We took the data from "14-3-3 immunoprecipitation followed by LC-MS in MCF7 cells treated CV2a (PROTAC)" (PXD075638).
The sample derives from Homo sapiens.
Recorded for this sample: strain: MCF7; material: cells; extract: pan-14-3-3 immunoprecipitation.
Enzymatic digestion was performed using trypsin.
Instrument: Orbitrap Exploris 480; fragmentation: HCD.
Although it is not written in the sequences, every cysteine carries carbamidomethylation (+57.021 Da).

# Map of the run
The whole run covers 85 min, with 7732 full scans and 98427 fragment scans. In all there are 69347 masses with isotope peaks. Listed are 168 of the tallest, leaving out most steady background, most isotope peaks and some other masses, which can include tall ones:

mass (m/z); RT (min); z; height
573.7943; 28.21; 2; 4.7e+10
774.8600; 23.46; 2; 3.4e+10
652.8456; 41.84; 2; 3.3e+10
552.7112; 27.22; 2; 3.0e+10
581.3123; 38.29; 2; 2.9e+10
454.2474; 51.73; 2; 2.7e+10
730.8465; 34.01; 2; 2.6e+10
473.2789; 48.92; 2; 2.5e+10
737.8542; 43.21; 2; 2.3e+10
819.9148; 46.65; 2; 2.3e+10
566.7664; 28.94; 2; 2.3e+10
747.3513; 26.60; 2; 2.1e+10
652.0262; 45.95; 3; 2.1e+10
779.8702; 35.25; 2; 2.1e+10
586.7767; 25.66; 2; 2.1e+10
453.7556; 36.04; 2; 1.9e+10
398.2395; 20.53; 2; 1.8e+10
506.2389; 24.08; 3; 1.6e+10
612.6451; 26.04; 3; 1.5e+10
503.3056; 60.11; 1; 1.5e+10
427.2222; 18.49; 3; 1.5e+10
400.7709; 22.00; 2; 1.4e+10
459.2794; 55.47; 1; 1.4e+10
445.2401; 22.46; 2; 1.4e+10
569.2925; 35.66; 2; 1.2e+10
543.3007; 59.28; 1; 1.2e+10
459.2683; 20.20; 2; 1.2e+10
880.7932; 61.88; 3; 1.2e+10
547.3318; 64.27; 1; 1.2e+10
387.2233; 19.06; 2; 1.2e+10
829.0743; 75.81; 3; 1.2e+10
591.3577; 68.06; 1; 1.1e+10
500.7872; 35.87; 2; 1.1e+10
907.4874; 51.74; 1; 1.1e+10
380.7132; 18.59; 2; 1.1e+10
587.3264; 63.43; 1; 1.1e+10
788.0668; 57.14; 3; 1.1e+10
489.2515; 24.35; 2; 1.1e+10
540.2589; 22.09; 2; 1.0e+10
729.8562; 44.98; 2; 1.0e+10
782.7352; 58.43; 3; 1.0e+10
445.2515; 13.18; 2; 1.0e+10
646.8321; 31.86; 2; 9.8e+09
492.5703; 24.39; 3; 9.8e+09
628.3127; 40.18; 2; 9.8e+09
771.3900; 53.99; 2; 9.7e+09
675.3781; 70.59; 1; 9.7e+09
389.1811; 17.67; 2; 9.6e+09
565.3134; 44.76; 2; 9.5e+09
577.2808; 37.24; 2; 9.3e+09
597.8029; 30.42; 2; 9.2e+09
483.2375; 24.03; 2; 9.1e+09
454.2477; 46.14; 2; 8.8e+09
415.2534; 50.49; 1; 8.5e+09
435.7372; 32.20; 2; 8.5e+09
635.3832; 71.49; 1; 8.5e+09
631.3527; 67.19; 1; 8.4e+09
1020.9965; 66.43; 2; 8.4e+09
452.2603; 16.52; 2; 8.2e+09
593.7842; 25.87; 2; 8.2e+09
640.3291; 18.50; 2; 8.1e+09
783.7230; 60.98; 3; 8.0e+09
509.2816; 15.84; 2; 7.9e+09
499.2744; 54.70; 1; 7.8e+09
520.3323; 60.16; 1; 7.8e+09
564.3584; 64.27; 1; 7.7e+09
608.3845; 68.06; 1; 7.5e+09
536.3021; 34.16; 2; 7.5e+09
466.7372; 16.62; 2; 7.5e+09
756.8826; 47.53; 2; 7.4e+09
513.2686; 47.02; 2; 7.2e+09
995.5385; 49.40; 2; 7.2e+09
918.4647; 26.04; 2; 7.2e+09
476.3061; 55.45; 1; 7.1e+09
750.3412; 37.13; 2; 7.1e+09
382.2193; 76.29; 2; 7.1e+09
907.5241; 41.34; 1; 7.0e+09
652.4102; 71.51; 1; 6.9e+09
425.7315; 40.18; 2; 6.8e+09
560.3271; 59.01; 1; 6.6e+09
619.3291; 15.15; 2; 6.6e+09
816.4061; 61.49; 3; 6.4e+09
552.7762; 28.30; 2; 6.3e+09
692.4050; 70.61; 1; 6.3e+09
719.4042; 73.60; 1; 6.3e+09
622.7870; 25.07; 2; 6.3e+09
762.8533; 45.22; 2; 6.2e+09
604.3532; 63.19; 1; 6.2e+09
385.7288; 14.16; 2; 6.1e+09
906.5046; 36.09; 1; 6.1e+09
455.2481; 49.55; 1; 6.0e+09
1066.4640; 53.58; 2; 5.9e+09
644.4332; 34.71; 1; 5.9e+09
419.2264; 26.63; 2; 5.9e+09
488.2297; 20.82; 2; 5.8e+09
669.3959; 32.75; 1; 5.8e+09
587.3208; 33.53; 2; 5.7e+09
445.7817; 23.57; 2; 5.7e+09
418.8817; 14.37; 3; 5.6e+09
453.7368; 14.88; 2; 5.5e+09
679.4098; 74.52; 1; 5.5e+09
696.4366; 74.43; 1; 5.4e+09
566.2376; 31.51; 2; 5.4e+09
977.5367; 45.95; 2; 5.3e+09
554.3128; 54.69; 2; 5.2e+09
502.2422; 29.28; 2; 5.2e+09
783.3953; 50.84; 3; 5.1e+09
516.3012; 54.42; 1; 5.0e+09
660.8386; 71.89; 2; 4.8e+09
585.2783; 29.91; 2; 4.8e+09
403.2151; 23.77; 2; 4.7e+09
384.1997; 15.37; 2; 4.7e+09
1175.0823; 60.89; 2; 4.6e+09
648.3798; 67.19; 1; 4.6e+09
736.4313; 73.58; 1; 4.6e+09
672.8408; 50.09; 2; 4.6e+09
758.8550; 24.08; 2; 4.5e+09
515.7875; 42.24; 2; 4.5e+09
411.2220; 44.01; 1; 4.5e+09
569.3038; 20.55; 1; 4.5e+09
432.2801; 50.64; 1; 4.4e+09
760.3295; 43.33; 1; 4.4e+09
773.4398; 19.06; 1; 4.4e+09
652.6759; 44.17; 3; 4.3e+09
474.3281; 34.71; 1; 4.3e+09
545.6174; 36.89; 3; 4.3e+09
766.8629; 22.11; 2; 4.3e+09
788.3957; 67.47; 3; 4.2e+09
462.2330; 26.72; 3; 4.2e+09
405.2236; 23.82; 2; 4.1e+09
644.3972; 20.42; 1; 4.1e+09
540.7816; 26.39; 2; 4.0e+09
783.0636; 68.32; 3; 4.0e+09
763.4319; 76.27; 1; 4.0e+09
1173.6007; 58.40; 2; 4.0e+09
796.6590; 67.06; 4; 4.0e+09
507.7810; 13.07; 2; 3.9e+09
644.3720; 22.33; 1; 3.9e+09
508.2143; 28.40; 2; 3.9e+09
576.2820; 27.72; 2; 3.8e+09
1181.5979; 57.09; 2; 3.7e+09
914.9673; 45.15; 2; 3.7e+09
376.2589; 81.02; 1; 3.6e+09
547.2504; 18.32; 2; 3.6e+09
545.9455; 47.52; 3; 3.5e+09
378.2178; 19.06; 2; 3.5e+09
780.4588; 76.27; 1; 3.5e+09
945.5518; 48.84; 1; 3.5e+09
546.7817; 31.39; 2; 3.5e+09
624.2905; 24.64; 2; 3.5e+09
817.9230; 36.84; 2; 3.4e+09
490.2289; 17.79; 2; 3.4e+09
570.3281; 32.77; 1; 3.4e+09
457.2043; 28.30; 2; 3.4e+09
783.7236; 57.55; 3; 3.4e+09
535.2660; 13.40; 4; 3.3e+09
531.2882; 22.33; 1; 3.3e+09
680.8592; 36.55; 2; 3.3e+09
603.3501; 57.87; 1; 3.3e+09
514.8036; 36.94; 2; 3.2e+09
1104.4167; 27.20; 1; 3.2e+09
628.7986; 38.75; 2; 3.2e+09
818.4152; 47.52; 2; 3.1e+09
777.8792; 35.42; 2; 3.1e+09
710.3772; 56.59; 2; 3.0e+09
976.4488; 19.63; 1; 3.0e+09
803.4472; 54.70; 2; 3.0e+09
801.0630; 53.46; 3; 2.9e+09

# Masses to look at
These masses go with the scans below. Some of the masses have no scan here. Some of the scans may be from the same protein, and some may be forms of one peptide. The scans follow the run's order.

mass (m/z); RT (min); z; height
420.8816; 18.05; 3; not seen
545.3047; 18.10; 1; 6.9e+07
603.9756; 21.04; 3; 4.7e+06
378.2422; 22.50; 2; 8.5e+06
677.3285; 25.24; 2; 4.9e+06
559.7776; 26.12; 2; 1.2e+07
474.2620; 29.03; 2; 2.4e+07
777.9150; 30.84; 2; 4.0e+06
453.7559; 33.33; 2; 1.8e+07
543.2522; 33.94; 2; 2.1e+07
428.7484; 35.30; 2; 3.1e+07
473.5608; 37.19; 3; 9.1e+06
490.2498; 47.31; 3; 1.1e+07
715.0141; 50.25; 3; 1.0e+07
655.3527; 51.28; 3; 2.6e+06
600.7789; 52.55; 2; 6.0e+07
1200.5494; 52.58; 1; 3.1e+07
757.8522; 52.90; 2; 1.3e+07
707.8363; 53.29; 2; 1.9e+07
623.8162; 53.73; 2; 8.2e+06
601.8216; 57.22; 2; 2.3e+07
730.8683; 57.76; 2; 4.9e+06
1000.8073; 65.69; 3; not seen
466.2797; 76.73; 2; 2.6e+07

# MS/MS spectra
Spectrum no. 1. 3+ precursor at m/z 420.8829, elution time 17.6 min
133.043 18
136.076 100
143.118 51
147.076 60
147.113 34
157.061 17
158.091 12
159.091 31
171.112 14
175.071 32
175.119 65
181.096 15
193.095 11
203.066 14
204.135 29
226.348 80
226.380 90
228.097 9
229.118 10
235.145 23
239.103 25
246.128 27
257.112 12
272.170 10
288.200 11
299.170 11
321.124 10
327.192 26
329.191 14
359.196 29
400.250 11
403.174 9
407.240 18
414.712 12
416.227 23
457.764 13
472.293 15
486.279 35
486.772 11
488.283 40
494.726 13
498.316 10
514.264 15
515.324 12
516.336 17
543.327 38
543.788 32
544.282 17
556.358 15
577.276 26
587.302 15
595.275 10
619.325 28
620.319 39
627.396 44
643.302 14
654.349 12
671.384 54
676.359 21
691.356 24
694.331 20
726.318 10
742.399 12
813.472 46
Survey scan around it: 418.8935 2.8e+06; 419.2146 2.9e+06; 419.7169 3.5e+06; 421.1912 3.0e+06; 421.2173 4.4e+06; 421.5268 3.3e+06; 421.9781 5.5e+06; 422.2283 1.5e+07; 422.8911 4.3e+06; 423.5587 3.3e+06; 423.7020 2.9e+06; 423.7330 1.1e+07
Fragment assignments: 147.11 (y1 +K), 204.14 (y2 +G), 400.25 (y4 +PV), 556.36 (y5 +R), 627.40 (y6 +A), 813.47 (y7 +W), 407.24 (y7^2), 457.76 (y8^2 +T), 486.28 (y9^2 +G), 543.79 (y10^2 +D), 587.30 (y11^2 +S), 175.07 (b2 +SS), 157.06 (b2-H2O), 147.08 (a2), 159.09 (immonium W)
Ranked matches:
  SSDGTWARPVGK (99%)
Source protein: Phosphatidylinositol 4-phosphate 3-kinase C2 domain-containing subunit beta (PIK3C2B, O00750)
Likely co-fragmented peptide: CLCHAGFSGPR (3+, m/z 421.19): 175.12 (y1), 272.17 (y2), 329.19 (y3), 416.23 (y4), 620.32 (y6), 691.36 (y7)

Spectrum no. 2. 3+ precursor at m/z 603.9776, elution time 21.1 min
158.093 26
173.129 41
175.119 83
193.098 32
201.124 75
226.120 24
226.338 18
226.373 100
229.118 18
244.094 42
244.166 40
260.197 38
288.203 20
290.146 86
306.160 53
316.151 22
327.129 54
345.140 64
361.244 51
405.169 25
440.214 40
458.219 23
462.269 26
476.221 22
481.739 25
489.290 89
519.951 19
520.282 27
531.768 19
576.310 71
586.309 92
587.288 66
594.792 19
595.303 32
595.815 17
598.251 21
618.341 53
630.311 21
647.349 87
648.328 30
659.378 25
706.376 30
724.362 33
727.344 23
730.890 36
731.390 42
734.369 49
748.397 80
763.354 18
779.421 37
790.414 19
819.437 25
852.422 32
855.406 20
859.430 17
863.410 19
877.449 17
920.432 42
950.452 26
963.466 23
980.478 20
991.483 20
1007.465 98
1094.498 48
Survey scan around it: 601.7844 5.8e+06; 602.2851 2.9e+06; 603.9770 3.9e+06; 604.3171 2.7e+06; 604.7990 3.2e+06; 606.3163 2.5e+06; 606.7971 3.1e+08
Fragment assignments: 175.12 (y1 +R), 288.20 (y2 +I), 462.27 (y4 +SS), 576.31 (y5 +N), 647.35 (y6 +A), 748.40 (y7 +T), 819.44 (y8 +A), 659.38 (b6), 790.41 (b7 +M), 877.45 (b8 +S), 991.48 (b9 +N), 531.77 (b10^2 +A), 158.09 (y1-NH3), 859.43 (b8-H2O)
Ranked matches:
  KLNTTTMSNATANSSIR (99%)
Source protein: Protein regulator of cytokinesis 1 (PRC1, O43663)

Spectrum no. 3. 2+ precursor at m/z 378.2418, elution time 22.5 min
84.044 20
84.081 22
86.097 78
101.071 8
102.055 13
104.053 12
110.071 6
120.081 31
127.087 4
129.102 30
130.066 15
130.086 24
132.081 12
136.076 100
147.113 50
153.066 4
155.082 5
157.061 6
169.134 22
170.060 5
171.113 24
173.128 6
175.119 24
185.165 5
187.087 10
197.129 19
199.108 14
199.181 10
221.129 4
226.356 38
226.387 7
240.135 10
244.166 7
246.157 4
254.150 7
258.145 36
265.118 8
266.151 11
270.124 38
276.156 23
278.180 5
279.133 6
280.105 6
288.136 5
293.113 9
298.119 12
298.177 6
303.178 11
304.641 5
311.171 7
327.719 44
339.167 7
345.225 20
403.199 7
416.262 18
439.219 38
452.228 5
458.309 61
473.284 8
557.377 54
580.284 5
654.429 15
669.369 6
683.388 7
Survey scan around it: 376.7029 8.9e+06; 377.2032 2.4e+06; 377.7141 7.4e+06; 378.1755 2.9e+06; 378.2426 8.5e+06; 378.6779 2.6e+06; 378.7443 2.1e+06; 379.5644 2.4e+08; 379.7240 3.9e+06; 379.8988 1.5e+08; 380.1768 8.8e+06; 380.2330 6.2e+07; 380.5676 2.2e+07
Fragment assignments: 175.12 (y1 +R), 246.16 (y2 +A), 345.23 (y3 +V), 458.31 (y4 +L), 557.38 (y5 +V), 654.43 (y6 +P), 327.72 (y6^2), 199.11 (b2 +TP), 298.18 (b3 +V), 171.11 (a2), 86.10 (immonium L/I)
Ranked matches:
  TPVLVAR (99%)
Source protein: Kinase D-interacting substrate of 220 kDa (KIDINS220, Q9ULH0)

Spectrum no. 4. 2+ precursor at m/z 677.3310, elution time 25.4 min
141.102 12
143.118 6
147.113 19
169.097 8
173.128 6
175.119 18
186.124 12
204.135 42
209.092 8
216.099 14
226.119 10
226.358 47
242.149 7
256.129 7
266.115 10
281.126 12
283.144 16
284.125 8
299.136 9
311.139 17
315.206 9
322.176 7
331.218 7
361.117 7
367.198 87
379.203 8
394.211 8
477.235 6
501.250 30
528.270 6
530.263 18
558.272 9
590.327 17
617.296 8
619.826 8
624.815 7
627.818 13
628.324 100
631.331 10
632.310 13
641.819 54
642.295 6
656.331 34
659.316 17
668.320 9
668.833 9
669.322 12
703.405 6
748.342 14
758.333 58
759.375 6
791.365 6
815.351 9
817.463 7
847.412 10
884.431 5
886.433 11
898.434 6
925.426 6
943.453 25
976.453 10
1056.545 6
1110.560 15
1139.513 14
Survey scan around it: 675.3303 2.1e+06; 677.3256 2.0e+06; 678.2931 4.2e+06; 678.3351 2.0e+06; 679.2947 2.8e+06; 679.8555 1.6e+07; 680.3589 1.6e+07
Fragment assignments: -
Ranked matches: no peptide assigned
Part of the spectrum fits: SQYEVMAEQNR (2+, m/z 677.81): 175.12 (y1), 216.10 (b2), 617.30 (y5), 748.34 (y6), 847.41 (y7), 976.45 (y8), 1139.51 (y9)

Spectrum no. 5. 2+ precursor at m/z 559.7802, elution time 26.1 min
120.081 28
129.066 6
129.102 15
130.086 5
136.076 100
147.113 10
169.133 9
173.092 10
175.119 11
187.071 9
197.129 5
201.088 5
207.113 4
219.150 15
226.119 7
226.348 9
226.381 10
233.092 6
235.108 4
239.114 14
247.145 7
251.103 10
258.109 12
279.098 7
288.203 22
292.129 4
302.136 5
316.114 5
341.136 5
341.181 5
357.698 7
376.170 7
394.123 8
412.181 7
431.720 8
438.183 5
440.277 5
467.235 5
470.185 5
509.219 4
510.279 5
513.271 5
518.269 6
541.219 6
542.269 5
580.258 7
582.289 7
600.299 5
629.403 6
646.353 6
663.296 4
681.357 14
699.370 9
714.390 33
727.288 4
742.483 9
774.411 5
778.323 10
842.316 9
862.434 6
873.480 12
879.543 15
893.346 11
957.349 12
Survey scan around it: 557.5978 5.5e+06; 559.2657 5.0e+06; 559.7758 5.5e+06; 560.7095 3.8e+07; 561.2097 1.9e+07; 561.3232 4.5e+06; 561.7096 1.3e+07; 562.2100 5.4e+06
Fragment assignments: 175.12 (y1 +R), 518.27 (y4 +TQN), 714.39 (y6 +PV), 357.70 (y6^2), 187.07 (b2 +EG), 258.11 (b3 +A), 120.08 (immonium F)
Ranked matches:
  EGAFPVTQNR (55%)
Source protein: Conserved oligomeric Golgi complex subunit 1 (COG1, Q8WTW3), if the peptide is right
Likely co-fragmented peptide: YDDM(+15.99)AACMK (2+, m/z 560.71): 147.11 (y1), 279.10 (b2), 394.12 (b3), 438.18 (y3), 509.22 (y4), 580.26 (y5), 842.32 (y7), 957.35 (y8)

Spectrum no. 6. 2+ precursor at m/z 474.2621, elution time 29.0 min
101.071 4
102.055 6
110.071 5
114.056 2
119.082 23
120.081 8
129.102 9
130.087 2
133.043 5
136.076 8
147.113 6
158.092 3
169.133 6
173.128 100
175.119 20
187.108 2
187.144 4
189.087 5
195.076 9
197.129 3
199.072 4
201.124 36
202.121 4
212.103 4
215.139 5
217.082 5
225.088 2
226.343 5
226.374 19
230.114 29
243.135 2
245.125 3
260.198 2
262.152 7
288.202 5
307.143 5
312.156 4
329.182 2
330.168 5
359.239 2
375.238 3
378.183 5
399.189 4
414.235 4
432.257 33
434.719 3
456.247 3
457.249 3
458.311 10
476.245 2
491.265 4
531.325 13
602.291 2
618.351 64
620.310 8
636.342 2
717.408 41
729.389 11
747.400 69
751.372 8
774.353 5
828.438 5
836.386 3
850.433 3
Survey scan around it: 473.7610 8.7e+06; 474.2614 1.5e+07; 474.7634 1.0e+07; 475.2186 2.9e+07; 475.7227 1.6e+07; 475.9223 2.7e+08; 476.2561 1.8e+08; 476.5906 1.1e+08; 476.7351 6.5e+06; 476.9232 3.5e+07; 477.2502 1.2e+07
Fragment assignments: 175.12 (y1 +R), 262.15 (y2 +S), 375.24 (y3 +I), 432.26 (y4 +G), 531.33 (y5 +V), 747.40 (y7 +ES), 201.12 (b2 +SL), 330.17 (b3 +E), 158.09 (y1-NH3), 245.13 (y2-NH3), 729.39 (y7-H2O), 312.16 (b3-H2O), 399.19 (b4-H2O), 173.13 (a2), 187.11 (int(SV)), 189.09 (int(ES-CO)), 199.07 (int(ES-H2O)), 215.14 (int(LE-CO)), 217.08 (int(ES)), 243.14 (int(LE)), 102.06 (immonium E)
Ranked matches:
  SLESVGISR (99%)
Source protein: Phosphatidylinositol 4-phosphate 3-kinase C2 domain-containing subunit beta (PIK3C2B, O00750)

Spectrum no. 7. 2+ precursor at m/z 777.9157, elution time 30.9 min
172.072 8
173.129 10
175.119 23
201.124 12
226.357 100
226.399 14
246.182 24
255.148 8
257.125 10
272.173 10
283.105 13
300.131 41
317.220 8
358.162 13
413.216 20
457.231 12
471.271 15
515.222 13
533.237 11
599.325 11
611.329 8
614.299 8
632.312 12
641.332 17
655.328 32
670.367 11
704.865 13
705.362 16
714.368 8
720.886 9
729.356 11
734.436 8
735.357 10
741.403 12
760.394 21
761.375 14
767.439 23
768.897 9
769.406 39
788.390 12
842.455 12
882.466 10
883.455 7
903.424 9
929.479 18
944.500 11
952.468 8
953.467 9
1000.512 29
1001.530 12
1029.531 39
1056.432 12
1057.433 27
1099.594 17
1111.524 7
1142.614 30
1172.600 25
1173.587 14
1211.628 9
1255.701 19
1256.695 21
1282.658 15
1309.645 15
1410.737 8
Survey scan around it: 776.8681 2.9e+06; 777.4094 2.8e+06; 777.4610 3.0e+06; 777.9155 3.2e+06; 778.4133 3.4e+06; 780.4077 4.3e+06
Fragment assignments: 246.18 (y2 +VK), 611.33 (y5 +PMH), 767.44 (y6 +R), 882.47 (y7 +D), 1029.53 (y8 +F), 1142.61 (y9 +L), 1255.70 (y10 +L), 720.89 (y12^2 +GQ), 172.07 (b2 +NG), 300.13 (b3 +Q), 413.22 (b4 +L), 788.39 (b7 +LFD), 944.50 (b8 +R), 1172.60 (b10 +PM), 1309.65 (b11 +H), 655.33 (b11^2), 704.87 (b12^2 +V), 283.11 (b3-NH3), 768.90 (prec-H2O^2), 769.41 (prec-NH3^2), 705.36 (b12^2+i), 1256.70 (y10+i)
Ranked matches:
  NGQLLFDRPMHVK (99%)
Source protein: Heterogeneous nuclear ribonucleoprotein M (HNRNPM, P52272)

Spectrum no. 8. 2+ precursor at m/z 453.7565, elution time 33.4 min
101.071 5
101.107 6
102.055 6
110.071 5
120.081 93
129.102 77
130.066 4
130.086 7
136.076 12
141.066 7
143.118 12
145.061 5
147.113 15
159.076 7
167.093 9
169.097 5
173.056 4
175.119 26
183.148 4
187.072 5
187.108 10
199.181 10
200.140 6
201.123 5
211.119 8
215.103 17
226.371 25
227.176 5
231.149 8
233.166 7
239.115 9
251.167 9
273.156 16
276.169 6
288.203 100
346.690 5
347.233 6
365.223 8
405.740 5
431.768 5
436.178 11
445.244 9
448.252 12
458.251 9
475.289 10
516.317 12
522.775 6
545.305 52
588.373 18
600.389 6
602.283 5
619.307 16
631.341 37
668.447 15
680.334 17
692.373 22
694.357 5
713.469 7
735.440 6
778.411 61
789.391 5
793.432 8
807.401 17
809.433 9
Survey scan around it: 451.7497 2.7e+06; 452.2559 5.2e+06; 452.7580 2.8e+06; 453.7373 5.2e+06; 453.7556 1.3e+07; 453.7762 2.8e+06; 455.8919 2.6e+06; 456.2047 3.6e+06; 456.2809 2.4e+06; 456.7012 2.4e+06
Fragment assignments: 175.12 (y1 +R), 288.20 (y2 +I), 516.32 (y4 +ID), 631.34 (y5 +D), 778.41 (y6 +F), 276.17 (b2 +KF), 619.31 (b5 +DID), 602.28 (b5-NH3), 101.11 (a1), 445.24 (prec-NH3^2), 120.08 (immonium F)
Ranked matches:
  KFDIDIR (99%)
Source protein: Phosphatidylinositol 4-phosphate 3-kinase C2 domain-containing subunit beta (PIK3C2B, O00750)

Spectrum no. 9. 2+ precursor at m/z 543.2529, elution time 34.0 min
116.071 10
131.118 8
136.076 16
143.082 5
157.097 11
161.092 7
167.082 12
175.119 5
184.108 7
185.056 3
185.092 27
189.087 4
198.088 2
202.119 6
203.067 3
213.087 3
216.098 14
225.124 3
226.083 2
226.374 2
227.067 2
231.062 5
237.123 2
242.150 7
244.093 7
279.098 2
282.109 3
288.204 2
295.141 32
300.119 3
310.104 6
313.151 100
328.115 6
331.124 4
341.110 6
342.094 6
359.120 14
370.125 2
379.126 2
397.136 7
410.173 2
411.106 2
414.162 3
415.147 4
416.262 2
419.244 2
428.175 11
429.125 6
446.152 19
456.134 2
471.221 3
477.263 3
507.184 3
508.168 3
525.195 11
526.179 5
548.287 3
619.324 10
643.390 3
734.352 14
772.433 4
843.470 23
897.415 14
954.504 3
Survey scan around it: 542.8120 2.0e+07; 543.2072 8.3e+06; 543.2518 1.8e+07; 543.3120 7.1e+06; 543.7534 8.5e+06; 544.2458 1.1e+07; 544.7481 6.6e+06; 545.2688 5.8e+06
Fragment assignments: 175.12 (y1 +R), 288.20 (y2 +L), 419.24 (y3 +M), 548.29 (y4 +E), 619.32 (y5 +A), 734.35 (y6 +D), 897.42 (y7 +Y), 189.09 (b2 +ST), 161.09 (a2), 136.08 (immonium Y)
Ranked matches:
  STYDAEMLR (90%)
Source protein: Phosphatidylinositol 4-phosphate 3-kinase C2 domain-containing subunit beta (PIK3C2B, O00750)
Likely co-fragmented peptide: LQAENLQLR (2+, m/z 542.81): 242.15 (b2), 416.26 (y3), 643.39 (y5), 772.43 (y6), 843.47 (y7)

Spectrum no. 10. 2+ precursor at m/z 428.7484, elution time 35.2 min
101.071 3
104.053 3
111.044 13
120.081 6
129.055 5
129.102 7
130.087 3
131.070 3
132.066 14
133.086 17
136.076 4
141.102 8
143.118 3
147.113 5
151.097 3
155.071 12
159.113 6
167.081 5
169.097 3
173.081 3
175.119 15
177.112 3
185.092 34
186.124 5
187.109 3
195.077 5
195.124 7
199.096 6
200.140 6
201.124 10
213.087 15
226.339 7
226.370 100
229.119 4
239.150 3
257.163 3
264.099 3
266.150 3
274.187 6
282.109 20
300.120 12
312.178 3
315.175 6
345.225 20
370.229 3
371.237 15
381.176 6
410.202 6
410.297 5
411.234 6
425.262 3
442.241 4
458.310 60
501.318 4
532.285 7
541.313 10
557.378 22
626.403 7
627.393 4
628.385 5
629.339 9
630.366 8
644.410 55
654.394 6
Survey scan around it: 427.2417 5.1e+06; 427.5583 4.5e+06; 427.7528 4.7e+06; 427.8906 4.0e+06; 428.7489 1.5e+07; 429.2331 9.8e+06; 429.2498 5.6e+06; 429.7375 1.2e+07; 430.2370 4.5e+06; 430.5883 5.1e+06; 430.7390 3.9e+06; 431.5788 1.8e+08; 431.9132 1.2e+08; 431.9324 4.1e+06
Fragment assignments: 175.12 (y1 +R), 274.19 (y2 +V), 345.23 (y3 +A), 458.31 (y4 +L), 557.38 (y5 +V), 644.41 (y6 +S), 371.24 (y7^2 +P), 213.09 (b2 +DP), 300.12 (b3 +S), 257.16 (y2-NH3), 626.40 (y6-H2O), 195.08 (b2-H2O), 282.11 (b3-H2O), 381.18 (b4-H2O), 185.09 (a2), 159.11 (int(SV-CO)), 169.10 (int(SV-H2O)), 187.11 (int(SV))
Ranked matches:
  DPSVLAVR (99%)
Source protein: Phosphatidylinositol 4-phosphate 3-kinase C2 domain-containing subunit beta (PIK3C2B, O00750)

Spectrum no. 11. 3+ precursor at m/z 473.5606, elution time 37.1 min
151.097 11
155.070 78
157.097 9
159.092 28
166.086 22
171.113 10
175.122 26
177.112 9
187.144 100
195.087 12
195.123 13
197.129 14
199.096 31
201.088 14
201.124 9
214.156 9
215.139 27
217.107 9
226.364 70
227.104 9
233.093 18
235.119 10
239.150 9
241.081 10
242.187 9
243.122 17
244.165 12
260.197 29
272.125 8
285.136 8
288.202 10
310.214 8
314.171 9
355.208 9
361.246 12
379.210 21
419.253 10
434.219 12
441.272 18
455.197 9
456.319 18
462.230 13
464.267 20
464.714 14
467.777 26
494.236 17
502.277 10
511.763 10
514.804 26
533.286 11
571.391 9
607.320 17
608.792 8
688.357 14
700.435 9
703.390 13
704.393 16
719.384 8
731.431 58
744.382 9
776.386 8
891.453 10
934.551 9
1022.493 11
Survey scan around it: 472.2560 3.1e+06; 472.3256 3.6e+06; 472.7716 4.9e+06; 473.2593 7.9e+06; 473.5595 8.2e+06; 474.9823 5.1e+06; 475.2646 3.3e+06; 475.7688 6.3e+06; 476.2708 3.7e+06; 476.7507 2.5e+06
Fragment assignments: 175.12 (y1 +R), 379.21 (y3 +FG), 494.24 (y4 +D), 607.32 (y5 +I), 744.38 (y6 +H), 891.45 (y7 +F), 1022.49 (y8 +M), 608.79 (y10^2 +GH), 199.10 (b4^2)
Ranked matches:
  TTGHMFHIDFGR (90%)
Source protein: Phosphatidylinositol 4-phosphate 3-kinase C2 domain-containing subunit beta (PIK3C2B, O00750)

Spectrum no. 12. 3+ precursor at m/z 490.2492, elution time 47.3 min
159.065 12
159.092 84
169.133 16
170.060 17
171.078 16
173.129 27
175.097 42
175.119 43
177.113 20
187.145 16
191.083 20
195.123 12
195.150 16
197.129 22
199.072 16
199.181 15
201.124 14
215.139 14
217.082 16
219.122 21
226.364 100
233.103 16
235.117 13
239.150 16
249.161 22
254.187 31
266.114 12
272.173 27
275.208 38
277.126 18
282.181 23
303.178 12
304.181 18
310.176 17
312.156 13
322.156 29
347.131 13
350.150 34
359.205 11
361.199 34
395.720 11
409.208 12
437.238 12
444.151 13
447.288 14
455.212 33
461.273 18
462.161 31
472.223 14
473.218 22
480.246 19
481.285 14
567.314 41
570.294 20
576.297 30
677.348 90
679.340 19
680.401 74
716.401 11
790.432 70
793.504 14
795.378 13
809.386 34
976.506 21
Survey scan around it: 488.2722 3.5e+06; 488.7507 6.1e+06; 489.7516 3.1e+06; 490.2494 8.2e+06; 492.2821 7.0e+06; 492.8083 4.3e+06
Fragment assignments: 275.21 (y2 +KK), 461.27 (y4 +AD), 576.30 (y5 +D), 677.35 (y6 +T), 790.43 (y7 +L), 395.72 (y7^2), 976.51 (y8 +W), 570.29 (y9^2 +Y), 217.08 (b2 +ES), 480.25 (y8-NH3^2), 199.07 (b2-H2O), 312.16 (b3-H2O), 159.09 (immonium W)
Ranked matches:
  ESLYWLTDADKK (99%)
Source protein: Phosphatidylinositol 4-phosphate 3-kinase C2 domain-containing subunit beta (PIK3C2B, O00750)

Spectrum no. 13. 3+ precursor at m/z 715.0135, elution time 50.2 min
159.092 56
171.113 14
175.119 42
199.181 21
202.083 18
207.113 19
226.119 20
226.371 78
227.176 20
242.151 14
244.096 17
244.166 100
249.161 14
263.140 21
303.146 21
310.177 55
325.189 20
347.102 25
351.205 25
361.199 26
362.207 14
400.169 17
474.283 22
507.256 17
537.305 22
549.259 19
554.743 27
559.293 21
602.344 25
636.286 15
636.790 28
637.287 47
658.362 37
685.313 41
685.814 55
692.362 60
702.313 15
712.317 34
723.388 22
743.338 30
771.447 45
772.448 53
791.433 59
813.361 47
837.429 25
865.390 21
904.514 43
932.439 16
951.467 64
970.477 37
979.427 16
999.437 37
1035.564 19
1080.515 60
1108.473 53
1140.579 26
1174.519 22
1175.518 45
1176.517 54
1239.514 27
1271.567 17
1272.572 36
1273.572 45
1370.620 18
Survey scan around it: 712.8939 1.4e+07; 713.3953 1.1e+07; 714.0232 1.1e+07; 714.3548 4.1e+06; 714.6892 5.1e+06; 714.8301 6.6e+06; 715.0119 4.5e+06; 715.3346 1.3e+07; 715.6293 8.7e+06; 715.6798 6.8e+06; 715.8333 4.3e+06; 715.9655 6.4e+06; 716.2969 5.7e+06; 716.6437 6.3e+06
Fragment assignments: 244.17 (y2 +PK), 692.36 (y6), 791.43 (y7 +V), 904.51 (y8 +L), 1035.56 (y9 +M), 865.39 (b7), 979.43 (b8 +N), 1108.47 (b9 +E), 554.74 (b9^2), 1239.51 (b10 +M)
Ranked matches:
  KTCNPTYNEMLVYDGIPK (90%)
Source protein: Phosphatidylinositol 4-phosphate 3-kinase C2 domain-containing subunit beta (PIK3C2B, O00750)
Likely co-fragmented peptide: GGSFENNWNIYK (2+, m/z 714.83): 202.08 (b3), 310.18 (y2), 537.31 (y4), 723.39 (y5), 837.43 (y6), 951.47 (y7), 1080.52 (y8)

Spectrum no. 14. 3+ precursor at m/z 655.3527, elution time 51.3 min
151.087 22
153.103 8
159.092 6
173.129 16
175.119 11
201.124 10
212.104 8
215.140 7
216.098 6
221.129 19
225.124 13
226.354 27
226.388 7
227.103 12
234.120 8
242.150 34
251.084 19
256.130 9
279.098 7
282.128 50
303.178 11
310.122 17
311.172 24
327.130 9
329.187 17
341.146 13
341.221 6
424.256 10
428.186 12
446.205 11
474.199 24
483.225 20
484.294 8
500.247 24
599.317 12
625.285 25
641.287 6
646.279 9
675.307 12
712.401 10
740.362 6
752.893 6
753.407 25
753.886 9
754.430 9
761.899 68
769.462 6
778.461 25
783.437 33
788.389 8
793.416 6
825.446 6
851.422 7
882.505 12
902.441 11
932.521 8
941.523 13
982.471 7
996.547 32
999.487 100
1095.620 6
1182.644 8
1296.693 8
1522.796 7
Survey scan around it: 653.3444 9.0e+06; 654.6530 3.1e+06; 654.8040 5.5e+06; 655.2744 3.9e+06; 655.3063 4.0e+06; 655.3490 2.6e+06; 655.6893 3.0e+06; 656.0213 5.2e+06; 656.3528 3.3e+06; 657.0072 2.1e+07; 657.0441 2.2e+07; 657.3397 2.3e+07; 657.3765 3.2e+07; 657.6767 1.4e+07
Fragment assignments: 484.29 (y4), 599.32 (y5 +D), 712.40 (y6 +I), 783.44 (y7 +A), 882.51 (y8 +V), 996.55 (y9 +N), 1095.62 (y10 +V), 1182.64 (y11 +S), 1296.69 (y12 +N), 1522.80 (y14 +PE), 761.90 (y14^2), 242.15 (b2 +IQ), 329.19 (b3 +S), 752.89 (y14-H2O^2), 225.12 (b2-NH3), 311.17 (b3-H2O), 424.26 (b4-H2O), 851.42 (b8-H2O), 341.15 (int(PEN)), 641.29 (int(PENSVN))
Ranked matches:
  IQSIPENSVNVAIDHLSK (99%)
Source protein: A-kinase anchor protein 9 (AKAP9, Q99996)

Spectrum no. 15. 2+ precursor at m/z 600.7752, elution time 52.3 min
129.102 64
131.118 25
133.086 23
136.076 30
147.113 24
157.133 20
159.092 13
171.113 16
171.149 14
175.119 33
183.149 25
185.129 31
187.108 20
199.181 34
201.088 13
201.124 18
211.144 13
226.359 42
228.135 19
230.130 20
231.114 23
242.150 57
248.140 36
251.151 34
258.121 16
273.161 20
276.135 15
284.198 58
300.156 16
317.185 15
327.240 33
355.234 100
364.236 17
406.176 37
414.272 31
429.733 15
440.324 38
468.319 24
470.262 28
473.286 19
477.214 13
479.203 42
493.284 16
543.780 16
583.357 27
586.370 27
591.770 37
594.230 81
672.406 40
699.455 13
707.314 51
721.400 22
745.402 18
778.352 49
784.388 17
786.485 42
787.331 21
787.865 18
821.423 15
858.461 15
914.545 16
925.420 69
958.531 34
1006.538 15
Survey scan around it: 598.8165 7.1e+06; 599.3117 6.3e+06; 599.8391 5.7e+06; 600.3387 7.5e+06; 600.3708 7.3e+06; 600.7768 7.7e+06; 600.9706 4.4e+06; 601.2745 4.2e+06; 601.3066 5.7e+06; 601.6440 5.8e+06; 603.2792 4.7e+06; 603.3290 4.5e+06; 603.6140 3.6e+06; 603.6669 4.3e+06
Fragment assignments: 175.12 (y1 +R), 479.20 (y4 +GSC), 594.23 (y5 +N(+0.98)), 707.31 (y6 +L), 778.35 (y7 +A), 925.42 (y8 +F), 276.14 (b2 +QF), 258.12 (b2-H2O), 406.18 (b3-NH3), 477.21 (b4-NH3), 248.14 (a2), 591.77 (prec-H2O^2), 300.16 (int(ALN(+0.98)))
Ranked matches:
  QFFALN(+0.98)GSCR (99%)
Source protein: Phosphatidylinositol 4-phosphate 3-kinase C2 domain-containing subunit beta (PIK3C2B, O00750)

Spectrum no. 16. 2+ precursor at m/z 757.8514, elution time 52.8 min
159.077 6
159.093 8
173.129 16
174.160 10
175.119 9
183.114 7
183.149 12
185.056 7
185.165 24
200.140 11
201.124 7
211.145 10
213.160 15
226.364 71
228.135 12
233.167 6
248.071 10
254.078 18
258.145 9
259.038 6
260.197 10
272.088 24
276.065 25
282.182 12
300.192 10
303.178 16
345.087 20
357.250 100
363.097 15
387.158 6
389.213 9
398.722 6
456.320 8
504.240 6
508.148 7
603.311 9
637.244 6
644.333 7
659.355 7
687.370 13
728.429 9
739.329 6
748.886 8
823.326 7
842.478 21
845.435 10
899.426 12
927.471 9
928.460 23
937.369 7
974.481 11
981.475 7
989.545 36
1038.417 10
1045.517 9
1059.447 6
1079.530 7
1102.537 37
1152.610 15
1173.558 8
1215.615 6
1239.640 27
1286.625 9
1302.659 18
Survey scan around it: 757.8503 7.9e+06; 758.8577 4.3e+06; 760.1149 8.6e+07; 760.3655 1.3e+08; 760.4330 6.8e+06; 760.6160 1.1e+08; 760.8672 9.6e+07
Fragment assignments: 260.20 (y2 +LK), 357.25 (y3 +P), 456.32 (y4 +V), 728.43 (y7 +SNA), 842.48 (y8 +N), 989.55 (y9 +F), 1152.61 (y10 +Y), 1239.64 (y11 +S), 276.07 (b2 +DC), 363.10 (b3 +S), 345.09 (b3-H2O), 508.15 (b4-H2O), 248.07 (a2)
Ranked matches:
  DCSYFNSNAVPLK (99%)
Source protein: Phosphatidylinositol 4-phosphate 3-kinase C2 domain-containing subunit beta (PIK3C2B, O00750)

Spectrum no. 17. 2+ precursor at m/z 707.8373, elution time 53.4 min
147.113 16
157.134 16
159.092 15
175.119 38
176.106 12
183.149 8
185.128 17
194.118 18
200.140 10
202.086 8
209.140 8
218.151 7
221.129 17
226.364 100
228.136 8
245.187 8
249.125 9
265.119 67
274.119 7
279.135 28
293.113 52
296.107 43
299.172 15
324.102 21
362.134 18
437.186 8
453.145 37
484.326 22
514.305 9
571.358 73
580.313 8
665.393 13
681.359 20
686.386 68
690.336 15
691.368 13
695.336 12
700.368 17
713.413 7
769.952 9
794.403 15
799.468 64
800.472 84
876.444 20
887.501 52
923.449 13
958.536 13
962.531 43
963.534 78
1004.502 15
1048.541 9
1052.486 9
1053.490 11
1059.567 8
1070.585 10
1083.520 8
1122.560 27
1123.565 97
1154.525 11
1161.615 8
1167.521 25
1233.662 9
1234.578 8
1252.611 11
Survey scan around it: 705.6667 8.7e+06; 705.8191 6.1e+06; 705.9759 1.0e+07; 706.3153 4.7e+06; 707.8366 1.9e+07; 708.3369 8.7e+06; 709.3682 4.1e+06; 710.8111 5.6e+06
Fragment assignments: 175.12 (y1 +R), 484.33 (y4 +PLV), 571.36 (y5 +S), 686.39 (y6 +D), 799.47 (y7 +L), 962.53 (y8 +Y), 1122.56 (y9 +C), 293.11 (b2 +YE), 453.15 (b3 +C), 1234.58 (y10-NH3), 265.12 (a2), 437.19 (int(CYL))
Ranked matches:
  YECYLDSPLVR (99%)
Source protein: Phosphatidylinositol 4-phosphate 3-kinase C2 domain-containing subunit beta (PIK3C2B, O00750)

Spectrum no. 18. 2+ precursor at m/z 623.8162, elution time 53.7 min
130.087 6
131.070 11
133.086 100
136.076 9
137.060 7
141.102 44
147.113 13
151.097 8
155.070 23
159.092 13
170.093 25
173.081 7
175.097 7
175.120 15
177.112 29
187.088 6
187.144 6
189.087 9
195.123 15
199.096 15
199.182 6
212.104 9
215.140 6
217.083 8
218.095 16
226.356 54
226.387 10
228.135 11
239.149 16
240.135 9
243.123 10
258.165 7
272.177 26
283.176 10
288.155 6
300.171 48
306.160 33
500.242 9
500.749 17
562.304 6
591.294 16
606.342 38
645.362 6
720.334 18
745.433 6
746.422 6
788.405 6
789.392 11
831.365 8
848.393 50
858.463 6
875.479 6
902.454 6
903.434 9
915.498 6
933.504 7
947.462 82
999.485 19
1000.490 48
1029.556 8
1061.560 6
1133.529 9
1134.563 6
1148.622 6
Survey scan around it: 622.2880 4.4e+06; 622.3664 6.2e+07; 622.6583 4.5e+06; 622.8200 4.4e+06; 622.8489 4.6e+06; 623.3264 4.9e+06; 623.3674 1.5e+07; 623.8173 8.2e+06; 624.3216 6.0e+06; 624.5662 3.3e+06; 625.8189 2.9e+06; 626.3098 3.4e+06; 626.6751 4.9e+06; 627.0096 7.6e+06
Fragment assignments: 175.12 (y1 +R), 306.16 (y2 +M), 591.29 (y5 +GLD), 720.33 (y6 +E), 848.39 (y7 +Q), 947.46 (y8 +V), 300.17 (b2 +IW), 831.37 (y7-NH3), 272.18 (a2), 159.09 (immonium W)
Ranked matches:
  IWVQEGLDMR (99%)
Source protein: Phosphatidylinositol 4-phosphate 3-kinase C2 domain-containing subunit beta (PIK3C2B, O00750)

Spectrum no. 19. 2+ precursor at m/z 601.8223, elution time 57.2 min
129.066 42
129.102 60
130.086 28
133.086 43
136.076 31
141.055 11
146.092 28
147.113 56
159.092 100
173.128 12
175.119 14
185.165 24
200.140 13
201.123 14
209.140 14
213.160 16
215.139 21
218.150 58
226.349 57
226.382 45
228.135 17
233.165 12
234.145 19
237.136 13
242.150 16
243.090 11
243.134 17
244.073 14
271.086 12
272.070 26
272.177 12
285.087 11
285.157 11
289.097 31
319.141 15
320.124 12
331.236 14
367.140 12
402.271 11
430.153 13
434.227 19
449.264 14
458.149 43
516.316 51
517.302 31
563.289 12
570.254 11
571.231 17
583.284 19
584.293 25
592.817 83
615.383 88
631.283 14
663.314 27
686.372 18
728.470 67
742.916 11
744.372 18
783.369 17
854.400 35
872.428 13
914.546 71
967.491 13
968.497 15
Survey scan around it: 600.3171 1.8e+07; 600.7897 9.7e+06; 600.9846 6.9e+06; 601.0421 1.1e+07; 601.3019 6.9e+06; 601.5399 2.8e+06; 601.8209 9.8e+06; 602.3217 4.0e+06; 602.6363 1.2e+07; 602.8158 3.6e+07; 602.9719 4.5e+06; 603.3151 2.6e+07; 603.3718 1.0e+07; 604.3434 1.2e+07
Fragment assignments: 147.11 (y1 +K), 218.15 (y2 +A), 331.24 (y3 +L), 402.27 (y4 +A), 516.32 (y5 +N), 615.38 (y6 +V), 728.47 (y7 +L), 914.55 (y8 +W), 289.10 (b2 +QC), 129.10 (y1-H2O), 130.09 (y1-NH3), 200.14 (y2-H2O), 201.12 (y2-NH3), 449.26 (y8-NH3^2), 271.09 (b2-H2O), 272.07 (b2-NH3), 458.15 (b3-NH3), 570.25 (b4-H2O), 571.23 (b4-NH3), 783.37 (b6-H2O), 854.40 (b7-H2O), 967.49 (b8-H2O), 592.82 (prec-H2O^2), 185.17 (int(LV-CO)), 213.16 (int(LV)), 285.16 (int(VNA)), 159.09 (immonium W), 968.50 (b8-H2O+i)
Ranked matches:
  QCWLVNALAK (99%)
Source protein: Phosphatidylinositol 4-phosphate 3-kinase C2 domain-containing subunit beta (PIK3C2B, O00750)

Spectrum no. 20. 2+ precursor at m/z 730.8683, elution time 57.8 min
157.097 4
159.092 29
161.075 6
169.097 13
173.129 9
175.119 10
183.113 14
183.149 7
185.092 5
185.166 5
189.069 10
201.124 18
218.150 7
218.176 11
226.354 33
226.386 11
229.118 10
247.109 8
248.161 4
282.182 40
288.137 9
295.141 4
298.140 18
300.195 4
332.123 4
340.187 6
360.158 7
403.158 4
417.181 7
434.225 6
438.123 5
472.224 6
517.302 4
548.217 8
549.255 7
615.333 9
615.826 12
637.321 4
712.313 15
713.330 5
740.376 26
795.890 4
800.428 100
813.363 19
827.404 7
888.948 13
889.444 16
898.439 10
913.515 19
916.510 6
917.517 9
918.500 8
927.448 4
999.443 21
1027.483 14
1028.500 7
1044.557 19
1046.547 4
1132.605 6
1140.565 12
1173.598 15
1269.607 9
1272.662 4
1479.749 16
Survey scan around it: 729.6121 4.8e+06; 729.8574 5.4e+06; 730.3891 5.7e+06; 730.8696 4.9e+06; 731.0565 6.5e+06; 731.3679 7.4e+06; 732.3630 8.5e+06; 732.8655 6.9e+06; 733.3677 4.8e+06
Fragment assignments: 175.12 (y1 +R), 800.43 (y7), 913.52 (y8 +I), 1044.56 (y9 +M), 1173.60 (y10 +E), 1272.66 (y11 +V), 189.07 (b2 +GM), 288.14 (b3 +V), 417.18 (b4 +E), 548.22 (b5 +M), 161.08 (a2), 360.16 (int(MVE))
Ranked matches:
  GMVEMIPNAETLR (99%)
Source protein: Phosphatidylinositol 4-phosphate 3-kinase C2 domain-containing subunit beta (PIK3C2B, O00750)
Likely co-fragmented peptide: VTVLPAEPIEIEASHADIER (3+, m/z 730.39): 201.12 (b2), 300.20 (b3), 827.40 (y7), 898.44 (y8), 1027.48 (y9), 1140.57 (y10), 1269.61 (y11), 1479.75 (y13)

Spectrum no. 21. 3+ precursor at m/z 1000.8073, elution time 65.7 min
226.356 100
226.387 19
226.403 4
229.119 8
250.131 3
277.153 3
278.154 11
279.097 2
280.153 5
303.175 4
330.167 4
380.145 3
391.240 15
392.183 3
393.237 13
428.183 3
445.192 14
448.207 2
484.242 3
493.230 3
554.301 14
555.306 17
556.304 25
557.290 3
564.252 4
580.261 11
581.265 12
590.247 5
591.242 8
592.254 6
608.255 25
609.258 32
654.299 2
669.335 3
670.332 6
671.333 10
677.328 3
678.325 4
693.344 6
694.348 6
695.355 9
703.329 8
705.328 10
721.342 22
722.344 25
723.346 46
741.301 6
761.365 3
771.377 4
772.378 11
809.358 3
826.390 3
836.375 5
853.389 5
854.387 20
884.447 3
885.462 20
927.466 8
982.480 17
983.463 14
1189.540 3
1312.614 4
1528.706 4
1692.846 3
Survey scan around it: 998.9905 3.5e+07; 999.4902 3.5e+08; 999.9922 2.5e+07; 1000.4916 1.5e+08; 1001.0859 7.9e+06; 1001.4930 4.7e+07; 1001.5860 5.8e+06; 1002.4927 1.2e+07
Fragment assignments: -
Ranked matches: not identified

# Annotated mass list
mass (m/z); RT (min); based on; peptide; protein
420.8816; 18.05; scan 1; SSDGTWARPVGK; PIK3C2B
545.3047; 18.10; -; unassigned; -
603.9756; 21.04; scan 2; KLNTTTMSNATANSSIR; PRC1
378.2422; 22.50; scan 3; TPVLVAR; KIDINS220
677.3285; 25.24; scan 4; unassigned; -
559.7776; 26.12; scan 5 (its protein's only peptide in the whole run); EGAFPVTQNR (uncertain); COG1, if the peptide is right (rests on one peptide)
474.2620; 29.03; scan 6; SLESVGISR; PIK3C2B
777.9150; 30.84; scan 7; NGQLLFDRPMHVK; HNRNPM
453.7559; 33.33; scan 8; KFDIDIR; PIK3C2B
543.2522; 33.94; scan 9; STYDAEMLR; PIK3C2B
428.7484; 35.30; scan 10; DPSVLAVR; PIK3C2B
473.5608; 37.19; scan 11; TTGHMFHIDFGR; PIK3C2B
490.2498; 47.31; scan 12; ESLYWLTDADKK; PIK3C2B
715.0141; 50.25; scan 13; KTCNPTYNEMLVYDGIPK; PIK3C2B
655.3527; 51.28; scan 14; IQSIPENSVNVAIDHLSK; AKAP9
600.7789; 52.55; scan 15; QFFALN(+0.98)GSCR; PIK3C2B
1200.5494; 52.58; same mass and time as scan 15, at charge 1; QFFALN(+0.98)GSCR; PIK3C2B
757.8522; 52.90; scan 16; DCSYFNSNAVPLK; PIK3C2B
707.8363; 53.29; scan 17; YECYLDSPLVR; PIK3C2B
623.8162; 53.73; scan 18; IWVQEGLDMR; PIK3C2B
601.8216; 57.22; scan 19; QCWLVNALAK; PIK3C2B
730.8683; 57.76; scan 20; GMVEMIPNAETLR; PIK3C2B
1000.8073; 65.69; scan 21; unassigned; -
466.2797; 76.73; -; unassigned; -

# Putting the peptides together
- Scans 1, 6, 8, 9, 10, 11, 12, 13, 15, 16, 17, 18, 19 and 20: 14 peptides of Phosphatidylinositol 4-phosphate 3-kinase C2 domain-containing subunit beta (PIK3C2B, O00750). These scans cover residues 13-21, 242-250, 452-458, 572-579, 826-837, 928-938, 993-1002, 1028-1037, 1053-1065, 1104-1113, 1127-1139, 1205-1216, 1492-1503 and 1563-1580 of its 1634 residues.